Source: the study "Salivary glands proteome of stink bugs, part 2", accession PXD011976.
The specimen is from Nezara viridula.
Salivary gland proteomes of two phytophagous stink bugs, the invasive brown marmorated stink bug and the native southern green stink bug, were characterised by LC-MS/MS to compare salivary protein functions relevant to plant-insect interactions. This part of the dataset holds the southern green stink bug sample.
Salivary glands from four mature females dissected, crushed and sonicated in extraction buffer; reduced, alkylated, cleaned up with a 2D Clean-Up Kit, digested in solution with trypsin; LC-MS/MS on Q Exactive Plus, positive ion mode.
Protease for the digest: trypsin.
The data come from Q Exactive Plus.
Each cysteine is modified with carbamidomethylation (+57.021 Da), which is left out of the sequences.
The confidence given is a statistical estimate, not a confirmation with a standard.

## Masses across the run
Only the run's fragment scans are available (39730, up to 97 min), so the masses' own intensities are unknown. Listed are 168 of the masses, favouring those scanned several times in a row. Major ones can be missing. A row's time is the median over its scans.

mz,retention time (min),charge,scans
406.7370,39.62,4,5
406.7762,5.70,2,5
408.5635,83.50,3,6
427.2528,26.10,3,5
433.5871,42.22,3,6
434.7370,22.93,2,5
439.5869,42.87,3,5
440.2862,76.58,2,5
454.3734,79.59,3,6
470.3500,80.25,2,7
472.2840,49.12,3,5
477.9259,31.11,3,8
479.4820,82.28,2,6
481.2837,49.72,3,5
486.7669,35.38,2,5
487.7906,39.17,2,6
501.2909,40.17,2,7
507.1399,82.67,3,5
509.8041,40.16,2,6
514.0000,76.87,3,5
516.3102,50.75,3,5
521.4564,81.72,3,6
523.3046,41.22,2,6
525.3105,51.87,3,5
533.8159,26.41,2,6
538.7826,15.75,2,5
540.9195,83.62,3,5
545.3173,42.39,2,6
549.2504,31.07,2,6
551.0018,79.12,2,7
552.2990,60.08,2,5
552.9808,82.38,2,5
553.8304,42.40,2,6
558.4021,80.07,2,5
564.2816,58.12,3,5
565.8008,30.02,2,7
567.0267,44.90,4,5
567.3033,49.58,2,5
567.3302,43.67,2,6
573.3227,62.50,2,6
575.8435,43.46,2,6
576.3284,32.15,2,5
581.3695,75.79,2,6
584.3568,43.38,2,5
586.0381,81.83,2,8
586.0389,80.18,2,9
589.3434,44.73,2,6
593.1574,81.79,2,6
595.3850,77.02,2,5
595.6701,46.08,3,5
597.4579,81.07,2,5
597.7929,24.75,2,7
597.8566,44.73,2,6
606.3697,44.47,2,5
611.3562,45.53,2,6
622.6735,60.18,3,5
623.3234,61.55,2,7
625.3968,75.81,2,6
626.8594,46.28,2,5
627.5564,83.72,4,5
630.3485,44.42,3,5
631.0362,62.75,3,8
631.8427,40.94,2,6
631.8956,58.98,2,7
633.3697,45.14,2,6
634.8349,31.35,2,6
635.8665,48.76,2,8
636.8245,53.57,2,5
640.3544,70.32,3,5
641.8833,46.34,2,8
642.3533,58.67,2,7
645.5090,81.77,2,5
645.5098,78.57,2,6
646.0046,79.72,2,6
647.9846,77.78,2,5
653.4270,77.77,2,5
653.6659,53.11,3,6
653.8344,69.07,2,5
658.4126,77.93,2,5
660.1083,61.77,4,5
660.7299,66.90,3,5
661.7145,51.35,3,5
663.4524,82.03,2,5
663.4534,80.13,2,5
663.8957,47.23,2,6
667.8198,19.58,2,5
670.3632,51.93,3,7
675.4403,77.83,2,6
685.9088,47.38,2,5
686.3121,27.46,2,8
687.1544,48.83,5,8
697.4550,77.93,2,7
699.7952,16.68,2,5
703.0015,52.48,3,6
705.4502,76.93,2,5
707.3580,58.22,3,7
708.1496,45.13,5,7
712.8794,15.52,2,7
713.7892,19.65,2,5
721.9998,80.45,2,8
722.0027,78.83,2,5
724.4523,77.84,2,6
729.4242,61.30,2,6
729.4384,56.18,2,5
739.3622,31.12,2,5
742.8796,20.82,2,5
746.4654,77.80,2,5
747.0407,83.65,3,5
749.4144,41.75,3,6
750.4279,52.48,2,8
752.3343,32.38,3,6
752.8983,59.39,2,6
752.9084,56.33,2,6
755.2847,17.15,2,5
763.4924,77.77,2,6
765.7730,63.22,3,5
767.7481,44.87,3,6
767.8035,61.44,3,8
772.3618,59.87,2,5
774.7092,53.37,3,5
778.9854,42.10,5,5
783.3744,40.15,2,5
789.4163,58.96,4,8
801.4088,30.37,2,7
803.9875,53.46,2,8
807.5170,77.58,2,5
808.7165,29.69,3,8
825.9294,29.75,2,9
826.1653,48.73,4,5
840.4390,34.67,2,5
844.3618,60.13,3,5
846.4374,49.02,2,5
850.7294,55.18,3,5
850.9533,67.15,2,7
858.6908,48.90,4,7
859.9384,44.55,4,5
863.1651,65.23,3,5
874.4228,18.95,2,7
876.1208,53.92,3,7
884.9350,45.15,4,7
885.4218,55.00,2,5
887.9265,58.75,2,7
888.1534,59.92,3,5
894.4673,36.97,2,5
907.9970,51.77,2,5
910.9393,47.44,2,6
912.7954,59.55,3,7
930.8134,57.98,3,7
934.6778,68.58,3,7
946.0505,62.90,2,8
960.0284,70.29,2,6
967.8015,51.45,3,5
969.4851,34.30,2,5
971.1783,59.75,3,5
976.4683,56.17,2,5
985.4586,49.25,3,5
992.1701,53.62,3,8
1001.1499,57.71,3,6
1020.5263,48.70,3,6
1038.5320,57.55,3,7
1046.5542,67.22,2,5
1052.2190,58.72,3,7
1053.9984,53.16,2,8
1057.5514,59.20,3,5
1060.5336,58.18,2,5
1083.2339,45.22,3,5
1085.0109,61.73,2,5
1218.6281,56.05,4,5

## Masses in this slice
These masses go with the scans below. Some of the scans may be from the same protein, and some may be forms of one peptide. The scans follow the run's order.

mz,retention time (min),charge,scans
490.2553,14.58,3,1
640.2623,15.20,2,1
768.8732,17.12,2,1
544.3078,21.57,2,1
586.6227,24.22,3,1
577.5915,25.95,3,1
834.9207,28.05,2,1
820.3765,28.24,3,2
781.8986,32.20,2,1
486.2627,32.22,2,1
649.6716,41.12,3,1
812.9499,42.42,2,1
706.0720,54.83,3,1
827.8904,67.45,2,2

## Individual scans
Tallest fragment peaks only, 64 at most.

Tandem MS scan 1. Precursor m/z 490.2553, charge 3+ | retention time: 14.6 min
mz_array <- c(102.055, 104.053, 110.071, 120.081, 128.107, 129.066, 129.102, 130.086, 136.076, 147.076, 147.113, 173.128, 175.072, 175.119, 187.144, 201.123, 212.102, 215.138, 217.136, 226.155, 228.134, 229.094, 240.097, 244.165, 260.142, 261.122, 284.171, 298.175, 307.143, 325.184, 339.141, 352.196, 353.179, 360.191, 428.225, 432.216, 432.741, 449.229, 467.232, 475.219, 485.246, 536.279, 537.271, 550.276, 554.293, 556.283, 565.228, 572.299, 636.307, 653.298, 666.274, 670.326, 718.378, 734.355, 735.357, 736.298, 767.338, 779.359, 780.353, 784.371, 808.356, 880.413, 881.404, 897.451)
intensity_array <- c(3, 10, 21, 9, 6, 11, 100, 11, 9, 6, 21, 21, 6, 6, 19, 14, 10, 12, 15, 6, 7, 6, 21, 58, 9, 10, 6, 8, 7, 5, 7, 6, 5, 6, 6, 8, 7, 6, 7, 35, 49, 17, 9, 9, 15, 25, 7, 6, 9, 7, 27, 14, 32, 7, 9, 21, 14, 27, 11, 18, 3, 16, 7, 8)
Peptide: QQLTTLNNAGGSHK (very high, 99%)
Source protein: COP9 signalosome complex subunit 4 (NEZAVI_LOCUS14293, A0A9P0HRG3)
Ion assignments:
| m/z | ion |
|---|---|
| 110.071 | immonium H |
| 129.102 | y1-H2O |
| 130.086 | y1-NH3 |
| 147.113 | y1 |
| 240.097 | b2-NH3 |
| 284.171 | y2 |
| 339.141 | int GGSH |
| 352.196 | b3-H2O |
| 353.179 | b3-NH3 |
| 428.225 | y4 |
| 449.229 | y9^2 |
| 467.232 | y5-H2O |
| 485.246 | y5 |
| 550.276 | y11^2 |
| 554.293 | b5-H2O |
| 556.283 | y6 |
| 572.299 | b5 |
| 653.298 | y7-NH3 |
| 670.326 | y7 |
| 767.338 | y8-NH3 |
| 784.371 | y8 |
| 897.451 | y9 |

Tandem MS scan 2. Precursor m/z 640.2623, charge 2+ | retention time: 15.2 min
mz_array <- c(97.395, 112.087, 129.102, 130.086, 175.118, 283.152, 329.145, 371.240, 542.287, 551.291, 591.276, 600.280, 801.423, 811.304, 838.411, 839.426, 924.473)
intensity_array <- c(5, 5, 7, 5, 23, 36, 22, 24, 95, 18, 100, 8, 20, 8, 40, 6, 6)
Peptide: none found

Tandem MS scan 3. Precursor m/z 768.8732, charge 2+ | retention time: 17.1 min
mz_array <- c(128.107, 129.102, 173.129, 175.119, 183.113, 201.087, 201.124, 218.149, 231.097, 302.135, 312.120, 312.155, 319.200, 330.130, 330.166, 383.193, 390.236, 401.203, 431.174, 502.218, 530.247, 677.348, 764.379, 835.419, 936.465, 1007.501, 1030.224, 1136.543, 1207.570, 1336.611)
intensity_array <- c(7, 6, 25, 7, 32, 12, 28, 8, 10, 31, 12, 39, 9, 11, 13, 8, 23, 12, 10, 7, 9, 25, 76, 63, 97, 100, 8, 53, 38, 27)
Peptide: VTEAEATASSAEATAK (very high, 99%)
Source protein: Nucleoprotein TPR (NEZAVI_LOCUS8676, A0A9P0MNP3)
Ion assignments:
| m/z | ion |
|---|---|
| 129.102 | y1-H2O |
| 173.129 | a2 |
| 183.113 | b2-H2O |
| 201.087 | int EA |
| 201.124 | b2 |
| 218.149 | y2 |
| 231.097 | int TE |
| 302.135 | int TEA |
| 312.120 | int EAE-H2O |
| 312.155 | b3-H2O |
| 319.200 | y3 |
| 330.130 | int EAE |
| 330.166 | b3 |
| 383.193 | b4-H2O |
| 390.236 | y4 |
| 401.203 | b4 |
| 431.174 | int TEAE |
| 530.247 | b5 |
| 677.348 | y7 |
| 764.379 | y8 |
| 835.419 | y9 |
| 936.465 | y10 |
| 1007.501 | y11 |
| 1136.543 | y12 |
| 1207.570 | y13 |
| 1336.611 | y14 |

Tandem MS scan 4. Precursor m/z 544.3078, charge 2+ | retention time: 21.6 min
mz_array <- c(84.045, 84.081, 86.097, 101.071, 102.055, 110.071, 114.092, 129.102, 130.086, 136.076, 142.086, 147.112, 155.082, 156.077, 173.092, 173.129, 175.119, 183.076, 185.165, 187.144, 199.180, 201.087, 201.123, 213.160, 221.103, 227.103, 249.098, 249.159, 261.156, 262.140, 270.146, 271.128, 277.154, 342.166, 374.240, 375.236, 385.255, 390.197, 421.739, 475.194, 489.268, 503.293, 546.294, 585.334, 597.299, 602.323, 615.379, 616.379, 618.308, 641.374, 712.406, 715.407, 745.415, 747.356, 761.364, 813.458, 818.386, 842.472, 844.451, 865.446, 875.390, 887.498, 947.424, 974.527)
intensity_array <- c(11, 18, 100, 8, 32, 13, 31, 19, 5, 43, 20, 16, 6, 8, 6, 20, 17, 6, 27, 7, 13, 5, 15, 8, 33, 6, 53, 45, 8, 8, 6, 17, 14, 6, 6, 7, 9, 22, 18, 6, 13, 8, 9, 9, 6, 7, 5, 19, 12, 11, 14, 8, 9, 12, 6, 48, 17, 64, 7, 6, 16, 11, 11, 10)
Peptide: LSSANLQLNK (very high, 99%)
Source protein: Nucleoprotein TPR (NEZAVI_LOCUS8676, A0A9P0MNP3)
Ion assignments:
| m/z | ion |
|---|---|
| 84.045 | immonium Q-NH3 |
| 84.081 | immonium K-NH3 |
| 86.097 | immonium L/I |
| 101.071 | immonium Q |
| 129.102 | y1-H2O |
| 130.086 | y1-NH3 |
| 147.112 | y1 |
| 173.129 | a2 |
| 201.123 | b2 |
| 261.156 | y2 |
| 270.146 | b3-H2O |
| 374.240 | y3 |
| 615.379 | y5 |
| 712.406 | y6-NH3 |
| 887.498 | y8 |
| 974.527 | y9 |

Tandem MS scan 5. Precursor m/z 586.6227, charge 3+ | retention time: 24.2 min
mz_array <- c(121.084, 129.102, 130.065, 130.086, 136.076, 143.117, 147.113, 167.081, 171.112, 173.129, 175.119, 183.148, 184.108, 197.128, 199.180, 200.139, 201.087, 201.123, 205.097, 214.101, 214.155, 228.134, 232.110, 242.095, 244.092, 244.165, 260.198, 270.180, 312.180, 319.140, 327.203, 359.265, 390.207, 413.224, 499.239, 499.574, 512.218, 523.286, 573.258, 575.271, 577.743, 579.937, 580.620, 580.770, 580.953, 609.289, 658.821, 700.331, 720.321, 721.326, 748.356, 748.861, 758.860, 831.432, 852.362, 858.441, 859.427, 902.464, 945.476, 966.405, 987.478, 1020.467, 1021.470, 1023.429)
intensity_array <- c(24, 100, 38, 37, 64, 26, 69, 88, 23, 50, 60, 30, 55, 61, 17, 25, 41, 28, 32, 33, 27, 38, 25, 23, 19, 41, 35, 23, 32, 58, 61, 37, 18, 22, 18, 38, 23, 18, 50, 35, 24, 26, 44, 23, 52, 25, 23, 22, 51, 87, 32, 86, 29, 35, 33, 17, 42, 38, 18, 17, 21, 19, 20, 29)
Peptide: QLAEVTEQYEEYKK (high, 90%)
Source protein: Nucleoprotein TPR (NEZAVI_LOCUS8676, A0A9P0MNP3)
Ion assignments:
| m/z | ion |
|---|---|
| 129.102 | y1-H2O |
| 130.086 | y1-NH3 |
| 136.076 | immonium Y |
| 147.113 | y1 |
| 214.155 | a2 |
| 523.286 | b5-H2O |
| 580.620 | prec-H2O^3 |
| 580.953 | prec-NH3^3 |
| 609.289 | y9^2 |
| 658.821 | y10^2 |
| 758.860 | y12^2 |
| 859.427 | y6 |
| 987.478 | y7 |

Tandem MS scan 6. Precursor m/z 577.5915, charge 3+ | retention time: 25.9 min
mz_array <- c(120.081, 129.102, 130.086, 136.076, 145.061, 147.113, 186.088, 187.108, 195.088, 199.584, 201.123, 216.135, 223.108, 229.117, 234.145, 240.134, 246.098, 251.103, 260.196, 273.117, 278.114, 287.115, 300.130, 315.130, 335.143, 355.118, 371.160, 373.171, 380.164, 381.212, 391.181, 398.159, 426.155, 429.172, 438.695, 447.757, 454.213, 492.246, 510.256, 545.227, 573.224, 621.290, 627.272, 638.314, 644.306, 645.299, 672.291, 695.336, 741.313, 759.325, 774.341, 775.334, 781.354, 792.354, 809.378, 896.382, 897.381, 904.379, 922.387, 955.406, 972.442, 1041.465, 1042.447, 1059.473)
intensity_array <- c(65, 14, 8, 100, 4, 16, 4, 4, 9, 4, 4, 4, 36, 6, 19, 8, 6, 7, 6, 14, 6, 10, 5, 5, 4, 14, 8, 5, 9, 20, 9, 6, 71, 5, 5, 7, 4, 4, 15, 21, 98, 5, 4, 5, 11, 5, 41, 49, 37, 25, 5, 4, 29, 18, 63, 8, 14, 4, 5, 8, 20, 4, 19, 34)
Peptide: none found

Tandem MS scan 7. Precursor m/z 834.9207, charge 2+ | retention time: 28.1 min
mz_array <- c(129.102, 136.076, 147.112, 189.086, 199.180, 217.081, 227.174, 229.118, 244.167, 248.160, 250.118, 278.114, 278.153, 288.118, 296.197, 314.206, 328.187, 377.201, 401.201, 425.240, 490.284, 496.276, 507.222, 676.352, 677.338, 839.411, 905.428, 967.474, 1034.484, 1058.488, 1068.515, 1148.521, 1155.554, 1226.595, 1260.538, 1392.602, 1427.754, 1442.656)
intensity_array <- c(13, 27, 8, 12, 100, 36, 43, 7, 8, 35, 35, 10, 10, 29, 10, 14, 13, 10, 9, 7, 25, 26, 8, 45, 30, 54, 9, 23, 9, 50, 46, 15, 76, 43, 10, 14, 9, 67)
Peptide: LLSEASTQYGELETK (very high, 99%)
Source protein: Nucleoprotein TPR (NEZAVI_LOCUS8676, A0A9P0MNP3)
Ion assignments:
| m/z | ion |
|---|---|
| 129.102 | y1-H2O |
| 136.076 | immonium Y |
| 147.112 | y1 |
| 189.086 | int ST |
| 199.180 | a2 |
| 217.081 | int SE |
| 227.174 | b2 |
| 248.160 | y2 |
| 288.118 | int SEA |
| 296.197 | b3-H2O |
| 314.206 | b3 |
| 377.201 | y3 |
| 401.201 | int LSEA |
| 425.240 | b4-H2O |
| 490.284 | y4 |
| 496.276 | b5-H2O |
| 676.352 | y6 |
| 839.411 | y7 |
| 967.474 | y8 |
| 1068.515 | y9 |
| 1155.554 | y10 |
| 1226.595 | y11 |
| 1442.656 | y13 |

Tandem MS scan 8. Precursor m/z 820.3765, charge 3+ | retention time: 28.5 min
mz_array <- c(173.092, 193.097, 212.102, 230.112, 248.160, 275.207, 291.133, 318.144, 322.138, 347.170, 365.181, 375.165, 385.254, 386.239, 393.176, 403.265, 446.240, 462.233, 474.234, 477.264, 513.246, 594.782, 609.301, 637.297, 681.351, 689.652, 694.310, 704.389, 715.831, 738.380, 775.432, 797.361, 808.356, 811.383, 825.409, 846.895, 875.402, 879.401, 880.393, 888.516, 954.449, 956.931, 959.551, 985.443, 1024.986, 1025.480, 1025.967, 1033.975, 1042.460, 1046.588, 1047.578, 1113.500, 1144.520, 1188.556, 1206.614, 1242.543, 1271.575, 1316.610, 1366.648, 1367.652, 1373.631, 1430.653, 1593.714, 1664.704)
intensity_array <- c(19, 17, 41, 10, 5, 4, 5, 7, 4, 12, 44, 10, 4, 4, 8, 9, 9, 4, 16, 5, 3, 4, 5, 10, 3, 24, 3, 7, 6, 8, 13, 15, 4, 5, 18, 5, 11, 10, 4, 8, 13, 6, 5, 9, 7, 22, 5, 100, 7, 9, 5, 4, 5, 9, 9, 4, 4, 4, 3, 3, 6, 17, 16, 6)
Peptide: no confident match

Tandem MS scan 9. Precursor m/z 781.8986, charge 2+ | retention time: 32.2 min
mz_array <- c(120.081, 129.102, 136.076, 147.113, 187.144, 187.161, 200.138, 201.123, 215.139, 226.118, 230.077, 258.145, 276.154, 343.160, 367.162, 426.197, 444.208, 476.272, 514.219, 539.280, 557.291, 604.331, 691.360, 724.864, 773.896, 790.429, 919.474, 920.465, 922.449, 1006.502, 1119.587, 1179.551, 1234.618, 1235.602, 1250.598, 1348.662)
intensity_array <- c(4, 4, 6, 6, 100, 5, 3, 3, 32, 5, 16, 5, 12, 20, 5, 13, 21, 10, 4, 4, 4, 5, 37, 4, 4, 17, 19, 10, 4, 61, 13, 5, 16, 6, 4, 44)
Peptide: TINDLSEVSQSIEK (very high, 99%)
Source protein: Nucleoprotein TPR (NEZAVI_LOCUS8676, A0A9P0MNP3)
Ion assignments:
| m/z | ion |
|---|---|
| 129.102 | y1-H2O |
| 147.113 | y1 |
| 187.144 | a2 |
| 201.123 | int LS |
| 215.139 | b2 |
| 230.077 | int ND |
| 258.145 | y2-H2O |
| 276.154 | y2 |
| 343.160 | int IND |
| 426.197 | b4-H2O |
| 444.208 | b4 |
| 476.272 | y4 |
| 539.280 | b5-H2O |
| 557.291 | b5 |
| 604.331 | y5 |
| 691.360 | y6 |
| 790.429 | y7 |
| 919.474 | y8 |
| 1006.502 | y9 |
| 1119.587 | y10 |
| 1234.618 | y11 |
| 1348.662 | y12 |

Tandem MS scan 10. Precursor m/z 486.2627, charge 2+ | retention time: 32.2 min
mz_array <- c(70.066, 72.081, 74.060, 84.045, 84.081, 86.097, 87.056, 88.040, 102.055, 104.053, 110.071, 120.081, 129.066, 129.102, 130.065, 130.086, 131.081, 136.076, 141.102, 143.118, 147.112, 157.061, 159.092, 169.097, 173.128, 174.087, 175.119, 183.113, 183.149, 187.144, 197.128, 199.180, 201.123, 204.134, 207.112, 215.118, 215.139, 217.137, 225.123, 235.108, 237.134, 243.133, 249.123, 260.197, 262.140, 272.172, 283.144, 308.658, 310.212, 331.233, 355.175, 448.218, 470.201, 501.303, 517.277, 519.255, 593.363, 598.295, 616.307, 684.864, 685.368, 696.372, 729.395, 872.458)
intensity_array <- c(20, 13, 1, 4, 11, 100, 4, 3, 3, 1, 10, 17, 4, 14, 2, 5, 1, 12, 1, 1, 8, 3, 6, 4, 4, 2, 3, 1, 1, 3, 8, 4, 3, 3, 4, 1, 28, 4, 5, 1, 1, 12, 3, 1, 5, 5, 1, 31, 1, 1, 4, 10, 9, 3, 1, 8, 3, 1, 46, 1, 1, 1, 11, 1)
Peptide: EILPAWDK (very high, 99%)
Source protein: COP9 signalosome complex subunit 4 (NEZAVI_LOCUS14293, A0A9P0HRG3)
Ion assignments:
| m/z | ion |
|---|---|
| 70.066 | immonium P |
| 84.045 | immonium E-H2O |
| 84.081 | immonium K-NH3 |
| 86.097 | immonium L/I |
| 88.040 | immonium D |
| 102.055 | a1 |
| 129.102 | y1-H2O |
| 130.086 | y1-NH3 |
| 141.102 | int PA-CO |
| 147.112 | y1 |
| 159.092 | immonium W |
| 169.097 | int PA |
| 215.139 | a2 |
| 225.123 | b2-H2O |
| 243.133 | b2 |
| 262.140 | y2 |
| 308.658 | y5^2 |
| 355.175 | int PAW |
| 448.218 | y3 |
| 470.201 | int PAWD |
| 519.255 | y4 |
| 598.295 | y5-H2O |
| 616.307 | y5 |
| 729.395 | y6 |

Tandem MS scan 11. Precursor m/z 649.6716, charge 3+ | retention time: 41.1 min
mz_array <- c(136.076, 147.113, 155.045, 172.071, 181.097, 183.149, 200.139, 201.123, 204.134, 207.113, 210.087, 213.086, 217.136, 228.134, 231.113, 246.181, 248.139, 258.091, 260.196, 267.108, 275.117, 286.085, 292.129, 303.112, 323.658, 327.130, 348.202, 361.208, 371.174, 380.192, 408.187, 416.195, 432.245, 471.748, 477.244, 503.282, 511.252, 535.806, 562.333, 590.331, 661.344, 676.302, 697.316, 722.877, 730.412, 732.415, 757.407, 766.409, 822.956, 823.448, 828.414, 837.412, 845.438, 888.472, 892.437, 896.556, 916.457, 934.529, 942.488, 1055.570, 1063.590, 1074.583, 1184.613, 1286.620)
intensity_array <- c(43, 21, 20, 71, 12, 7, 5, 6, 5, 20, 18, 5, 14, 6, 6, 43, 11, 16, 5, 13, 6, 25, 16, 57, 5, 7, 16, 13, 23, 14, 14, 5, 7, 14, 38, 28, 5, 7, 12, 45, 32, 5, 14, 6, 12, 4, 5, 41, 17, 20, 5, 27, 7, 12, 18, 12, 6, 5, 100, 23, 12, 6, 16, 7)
Peptide: GNMIPLHEIPDNLAADVK (very high, 99%)
Source protein: Nucleoprotein TPR (NEZAVI_LOCUS8676, A0A9P0MNP3)
Ion assignments:
| m/z | ion |
|---|---|
| 147.113 | y1 |
| 155.045 | b2-NH3 |
| 172.071 | b2 |
| 200.139 | int NL-CO |
| 213.086 | int PD |
| 228.134 | int NL |
| 246.181 | y2 |
| 267.108 | int HE |
| 275.117 | a3 |
| 286.085 | b3-NH3 |
| 303.112 | b3 |
| 327.130 | int PDN |
| 348.202 | int PLH |
| 361.208 | y3 |
| 380.192 | int LHE |
| 416.195 | b4 |
| 432.245 | y4 |
| 471.748 | y9^2 |
| 477.244 | int PLHE |
| 503.282 | y5 |
| 511.252 | int PDNLA |
| 590.331 | int PLHEI |
| 661.344 | y12^2 |
| 730.412 | y7 |
| 757.407 | y14-H2O^2 |
| 766.409 | y14^2 |
| 822.956 | y15^2 |
| 828.414 | y8-NH3 |
| 845.438 | y8 |
| 888.472 | y16^2 |
| 892.437 | b8 |
| 942.488 | y9 |
| 1055.570 | y10 |
| 1184.613 | y11 |

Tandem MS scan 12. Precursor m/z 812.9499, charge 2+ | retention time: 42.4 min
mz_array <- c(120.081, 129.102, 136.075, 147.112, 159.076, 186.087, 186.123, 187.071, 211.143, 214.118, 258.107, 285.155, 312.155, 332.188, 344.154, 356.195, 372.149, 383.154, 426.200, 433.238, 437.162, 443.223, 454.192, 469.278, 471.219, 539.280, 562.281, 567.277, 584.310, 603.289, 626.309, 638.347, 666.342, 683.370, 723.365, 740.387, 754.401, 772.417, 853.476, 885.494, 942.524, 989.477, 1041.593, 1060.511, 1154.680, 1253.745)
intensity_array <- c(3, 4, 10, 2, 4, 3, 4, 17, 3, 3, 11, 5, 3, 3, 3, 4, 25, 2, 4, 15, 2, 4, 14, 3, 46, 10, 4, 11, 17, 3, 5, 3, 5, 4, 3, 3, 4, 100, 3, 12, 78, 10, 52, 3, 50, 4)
Peptide: DAANVLVGIPLETGQK (very high, 99%)
Source protein: COP9 signalosome complex subunit 4 (NEZAVI_LOCUS14293, A0A9P0HRG3)
Ion assignments:
| m/z | ion |
|---|---|
| 129.102 | y1-H2O |
| 147.112 | y1 |
| 159.076 | a2 |
| 186.087 | int AN |
| 186.123 | int NV-CO |
| 187.071 | b2 |
| 211.143 | int IP |
| 214.118 | int NV |
| 258.107 | b3 |
| 285.155 | int ANV |
| 332.188 | y3 |
| 344.154 | a4 |
| 356.195 | int AANV |
| 372.149 | b4 |
| 433.238 | y4 |
| 443.223 | a5 |
| 454.192 | b5-NH3 |
| 471.219 | b5 |
| 562.281 | y5 |
| 567.277 | b6-NH3 |
| 626.309 | int PLETGQ |
| 666.342 | b7-NH3 |
| 683.370 | b7 |
| 723.365 | b8-NH3 |
| 740.387 | b8 |
| 754.401 | y7-H2O |
| 772.417 | y7 |
| 853.476 | b9 |
| 885.494 | y8 |
| 942.524 | y9 |
| 1041.593 | y10 |
| 1154.680 | y11 |
| 1253.745 | y12 |

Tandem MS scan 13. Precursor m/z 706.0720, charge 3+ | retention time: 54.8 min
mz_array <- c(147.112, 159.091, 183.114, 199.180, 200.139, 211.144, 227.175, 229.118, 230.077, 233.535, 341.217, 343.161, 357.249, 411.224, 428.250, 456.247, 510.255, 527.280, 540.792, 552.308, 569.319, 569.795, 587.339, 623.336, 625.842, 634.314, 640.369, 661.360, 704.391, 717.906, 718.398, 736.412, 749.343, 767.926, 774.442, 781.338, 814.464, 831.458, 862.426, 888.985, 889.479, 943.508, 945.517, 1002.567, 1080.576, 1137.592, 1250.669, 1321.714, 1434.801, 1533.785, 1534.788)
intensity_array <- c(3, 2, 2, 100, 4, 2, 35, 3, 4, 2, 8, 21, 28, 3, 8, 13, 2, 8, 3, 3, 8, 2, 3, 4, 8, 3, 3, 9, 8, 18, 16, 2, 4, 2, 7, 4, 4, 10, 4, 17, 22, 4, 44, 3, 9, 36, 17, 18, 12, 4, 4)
Peptide: LILDNILAIGHENITEPLK (very high, 99%)
Source protein: COP9 signalosome complex subunit 4 (NEZAVI_LOCUS14293, A0A9P0HRG3)
Ion assignments:
| m/z | ion |
|---|---|
| 147.112 | y1 |
| 199.180 | a2 |
| 211.144 | int PL |
| 227.175 | b2 |
| 229.118 | int LD |
| 230.077 | int DN |
| 341.217 | int NIL |
| 343.161 | int LDN |
| 357.249 | y3 |
| 456.247 | int ILDN |
| 540.792 | y9^2 |
| 552.308 | b5-NH3 |
| 569.319 | b5 |
| 587.339 | y5 |
| 625.842 | y11^2 |
| 661.360 | y12^2 |
| 717.906 | y13^2 |
| 774.442 | y14^2 |
| 814.464 | y7 |
| 831.458 | y15^2 |
| 888.985 | y16^2 |
| 943.508 | y8 |
| 945.517 | y17^2 |
| 1080.576 | y9 |
| 1137.592 | y10 |
| 1250.669 | y11 |
| 1321.714 | y12 |
| 1434.801 | y13 |

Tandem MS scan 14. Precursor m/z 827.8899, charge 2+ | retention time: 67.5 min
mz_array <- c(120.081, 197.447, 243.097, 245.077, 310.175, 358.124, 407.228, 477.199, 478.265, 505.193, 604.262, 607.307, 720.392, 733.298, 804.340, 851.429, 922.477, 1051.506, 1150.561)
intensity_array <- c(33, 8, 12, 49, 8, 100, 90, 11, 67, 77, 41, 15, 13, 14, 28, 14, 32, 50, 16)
Peptide: (+42.01)-AEDFVEAMLEAPYK (very high, 99%)
Source protein: RRM domain-containing protein (NEZAVI_LOCUS7375, A0A9P0H8W8)
Ion assignments:
| m/z | ion |
|---|---|
| 120.081 | immonium F |
| 243.097 | b2 |
| 245.077 | int ED |
| 310.175 | y2 |
| 358.124 | b3 |
| 407.228 | y3 |
| 477.199 | a4 |
| 478.265 | y4 |
| 505.193 | b4 |
| 604.262 | b5 |
| 607.307 | y5 |
| 720.392 | y6 |
| 733.298 | b6 |
| 804.340 | b7 |
| 851.429 | y7 |
| 922.477 | y8 |
| 1051.506 | y9 |

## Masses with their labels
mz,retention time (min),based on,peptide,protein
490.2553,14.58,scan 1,QQLTTLNNAGGSHK,COP9 signalosome complex subunit 4 (A0A9P0HRG3)
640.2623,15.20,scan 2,no label,-
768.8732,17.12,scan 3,VTEAEATASSAEATAK,Nucleoprotein TPR (A0A9P0MNP3)
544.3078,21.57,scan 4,LSSANLQLNK,Nucleoprotein TPR (A0A9P0MNP3)
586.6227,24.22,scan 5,QLAEVTEQYEEYKK,Nucleoprotein TPR (A0A9P0MNP3)
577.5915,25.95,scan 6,no label,-
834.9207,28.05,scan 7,LLSEASTQYGELETK,Nucleoprotein TPR (A0A9P0MNP3)
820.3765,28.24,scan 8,no label,-
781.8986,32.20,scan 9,TINDLSEVSQSIEK,Nucleoprotein TPR (A0A9P0MNP3)
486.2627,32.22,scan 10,EILPAWDK,COP9 signalosome complex subunit 4 (A0A9P0HRG3)
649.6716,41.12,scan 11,GNMIPLHEIPDNLAADVK,Nucleoprotein TPR (A0A9P0MNP3)
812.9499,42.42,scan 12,DAANVLVGIPLETGQK,COP9 signalosome complex subunit 4 (A0A9P0HRG3)
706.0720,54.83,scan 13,LILDNILAIGHENITEPLK,COP9 signalosome complex subunit 4 (A0A9P0HRG3)
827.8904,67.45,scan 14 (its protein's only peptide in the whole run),(+42.01)-AEDFVEAMLEAPYK,RRM domain-containing protein (A0A9P0H8W8) (rests on one peptide)

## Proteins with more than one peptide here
- Scans 1, 10, 12 and 13: 4 peptides of COP9 signalosome complex subunit 4 (NEZAVI_LOCUS14293, A0A9P0HRG3). These scans cover residues 10-23, 31-49, 125-140 and 368-375 of its 417 residues.
- Scans 3, 4, 5, 7, 9 and 11: 6 peptides of Nucleoprotein TPR (NEZAVI_LOCUS8676, A0A9P0MNP3). These scans cover residues 93-102, 317-331, 513-530, 971-998 and 1064-1079 of its 2337 residues.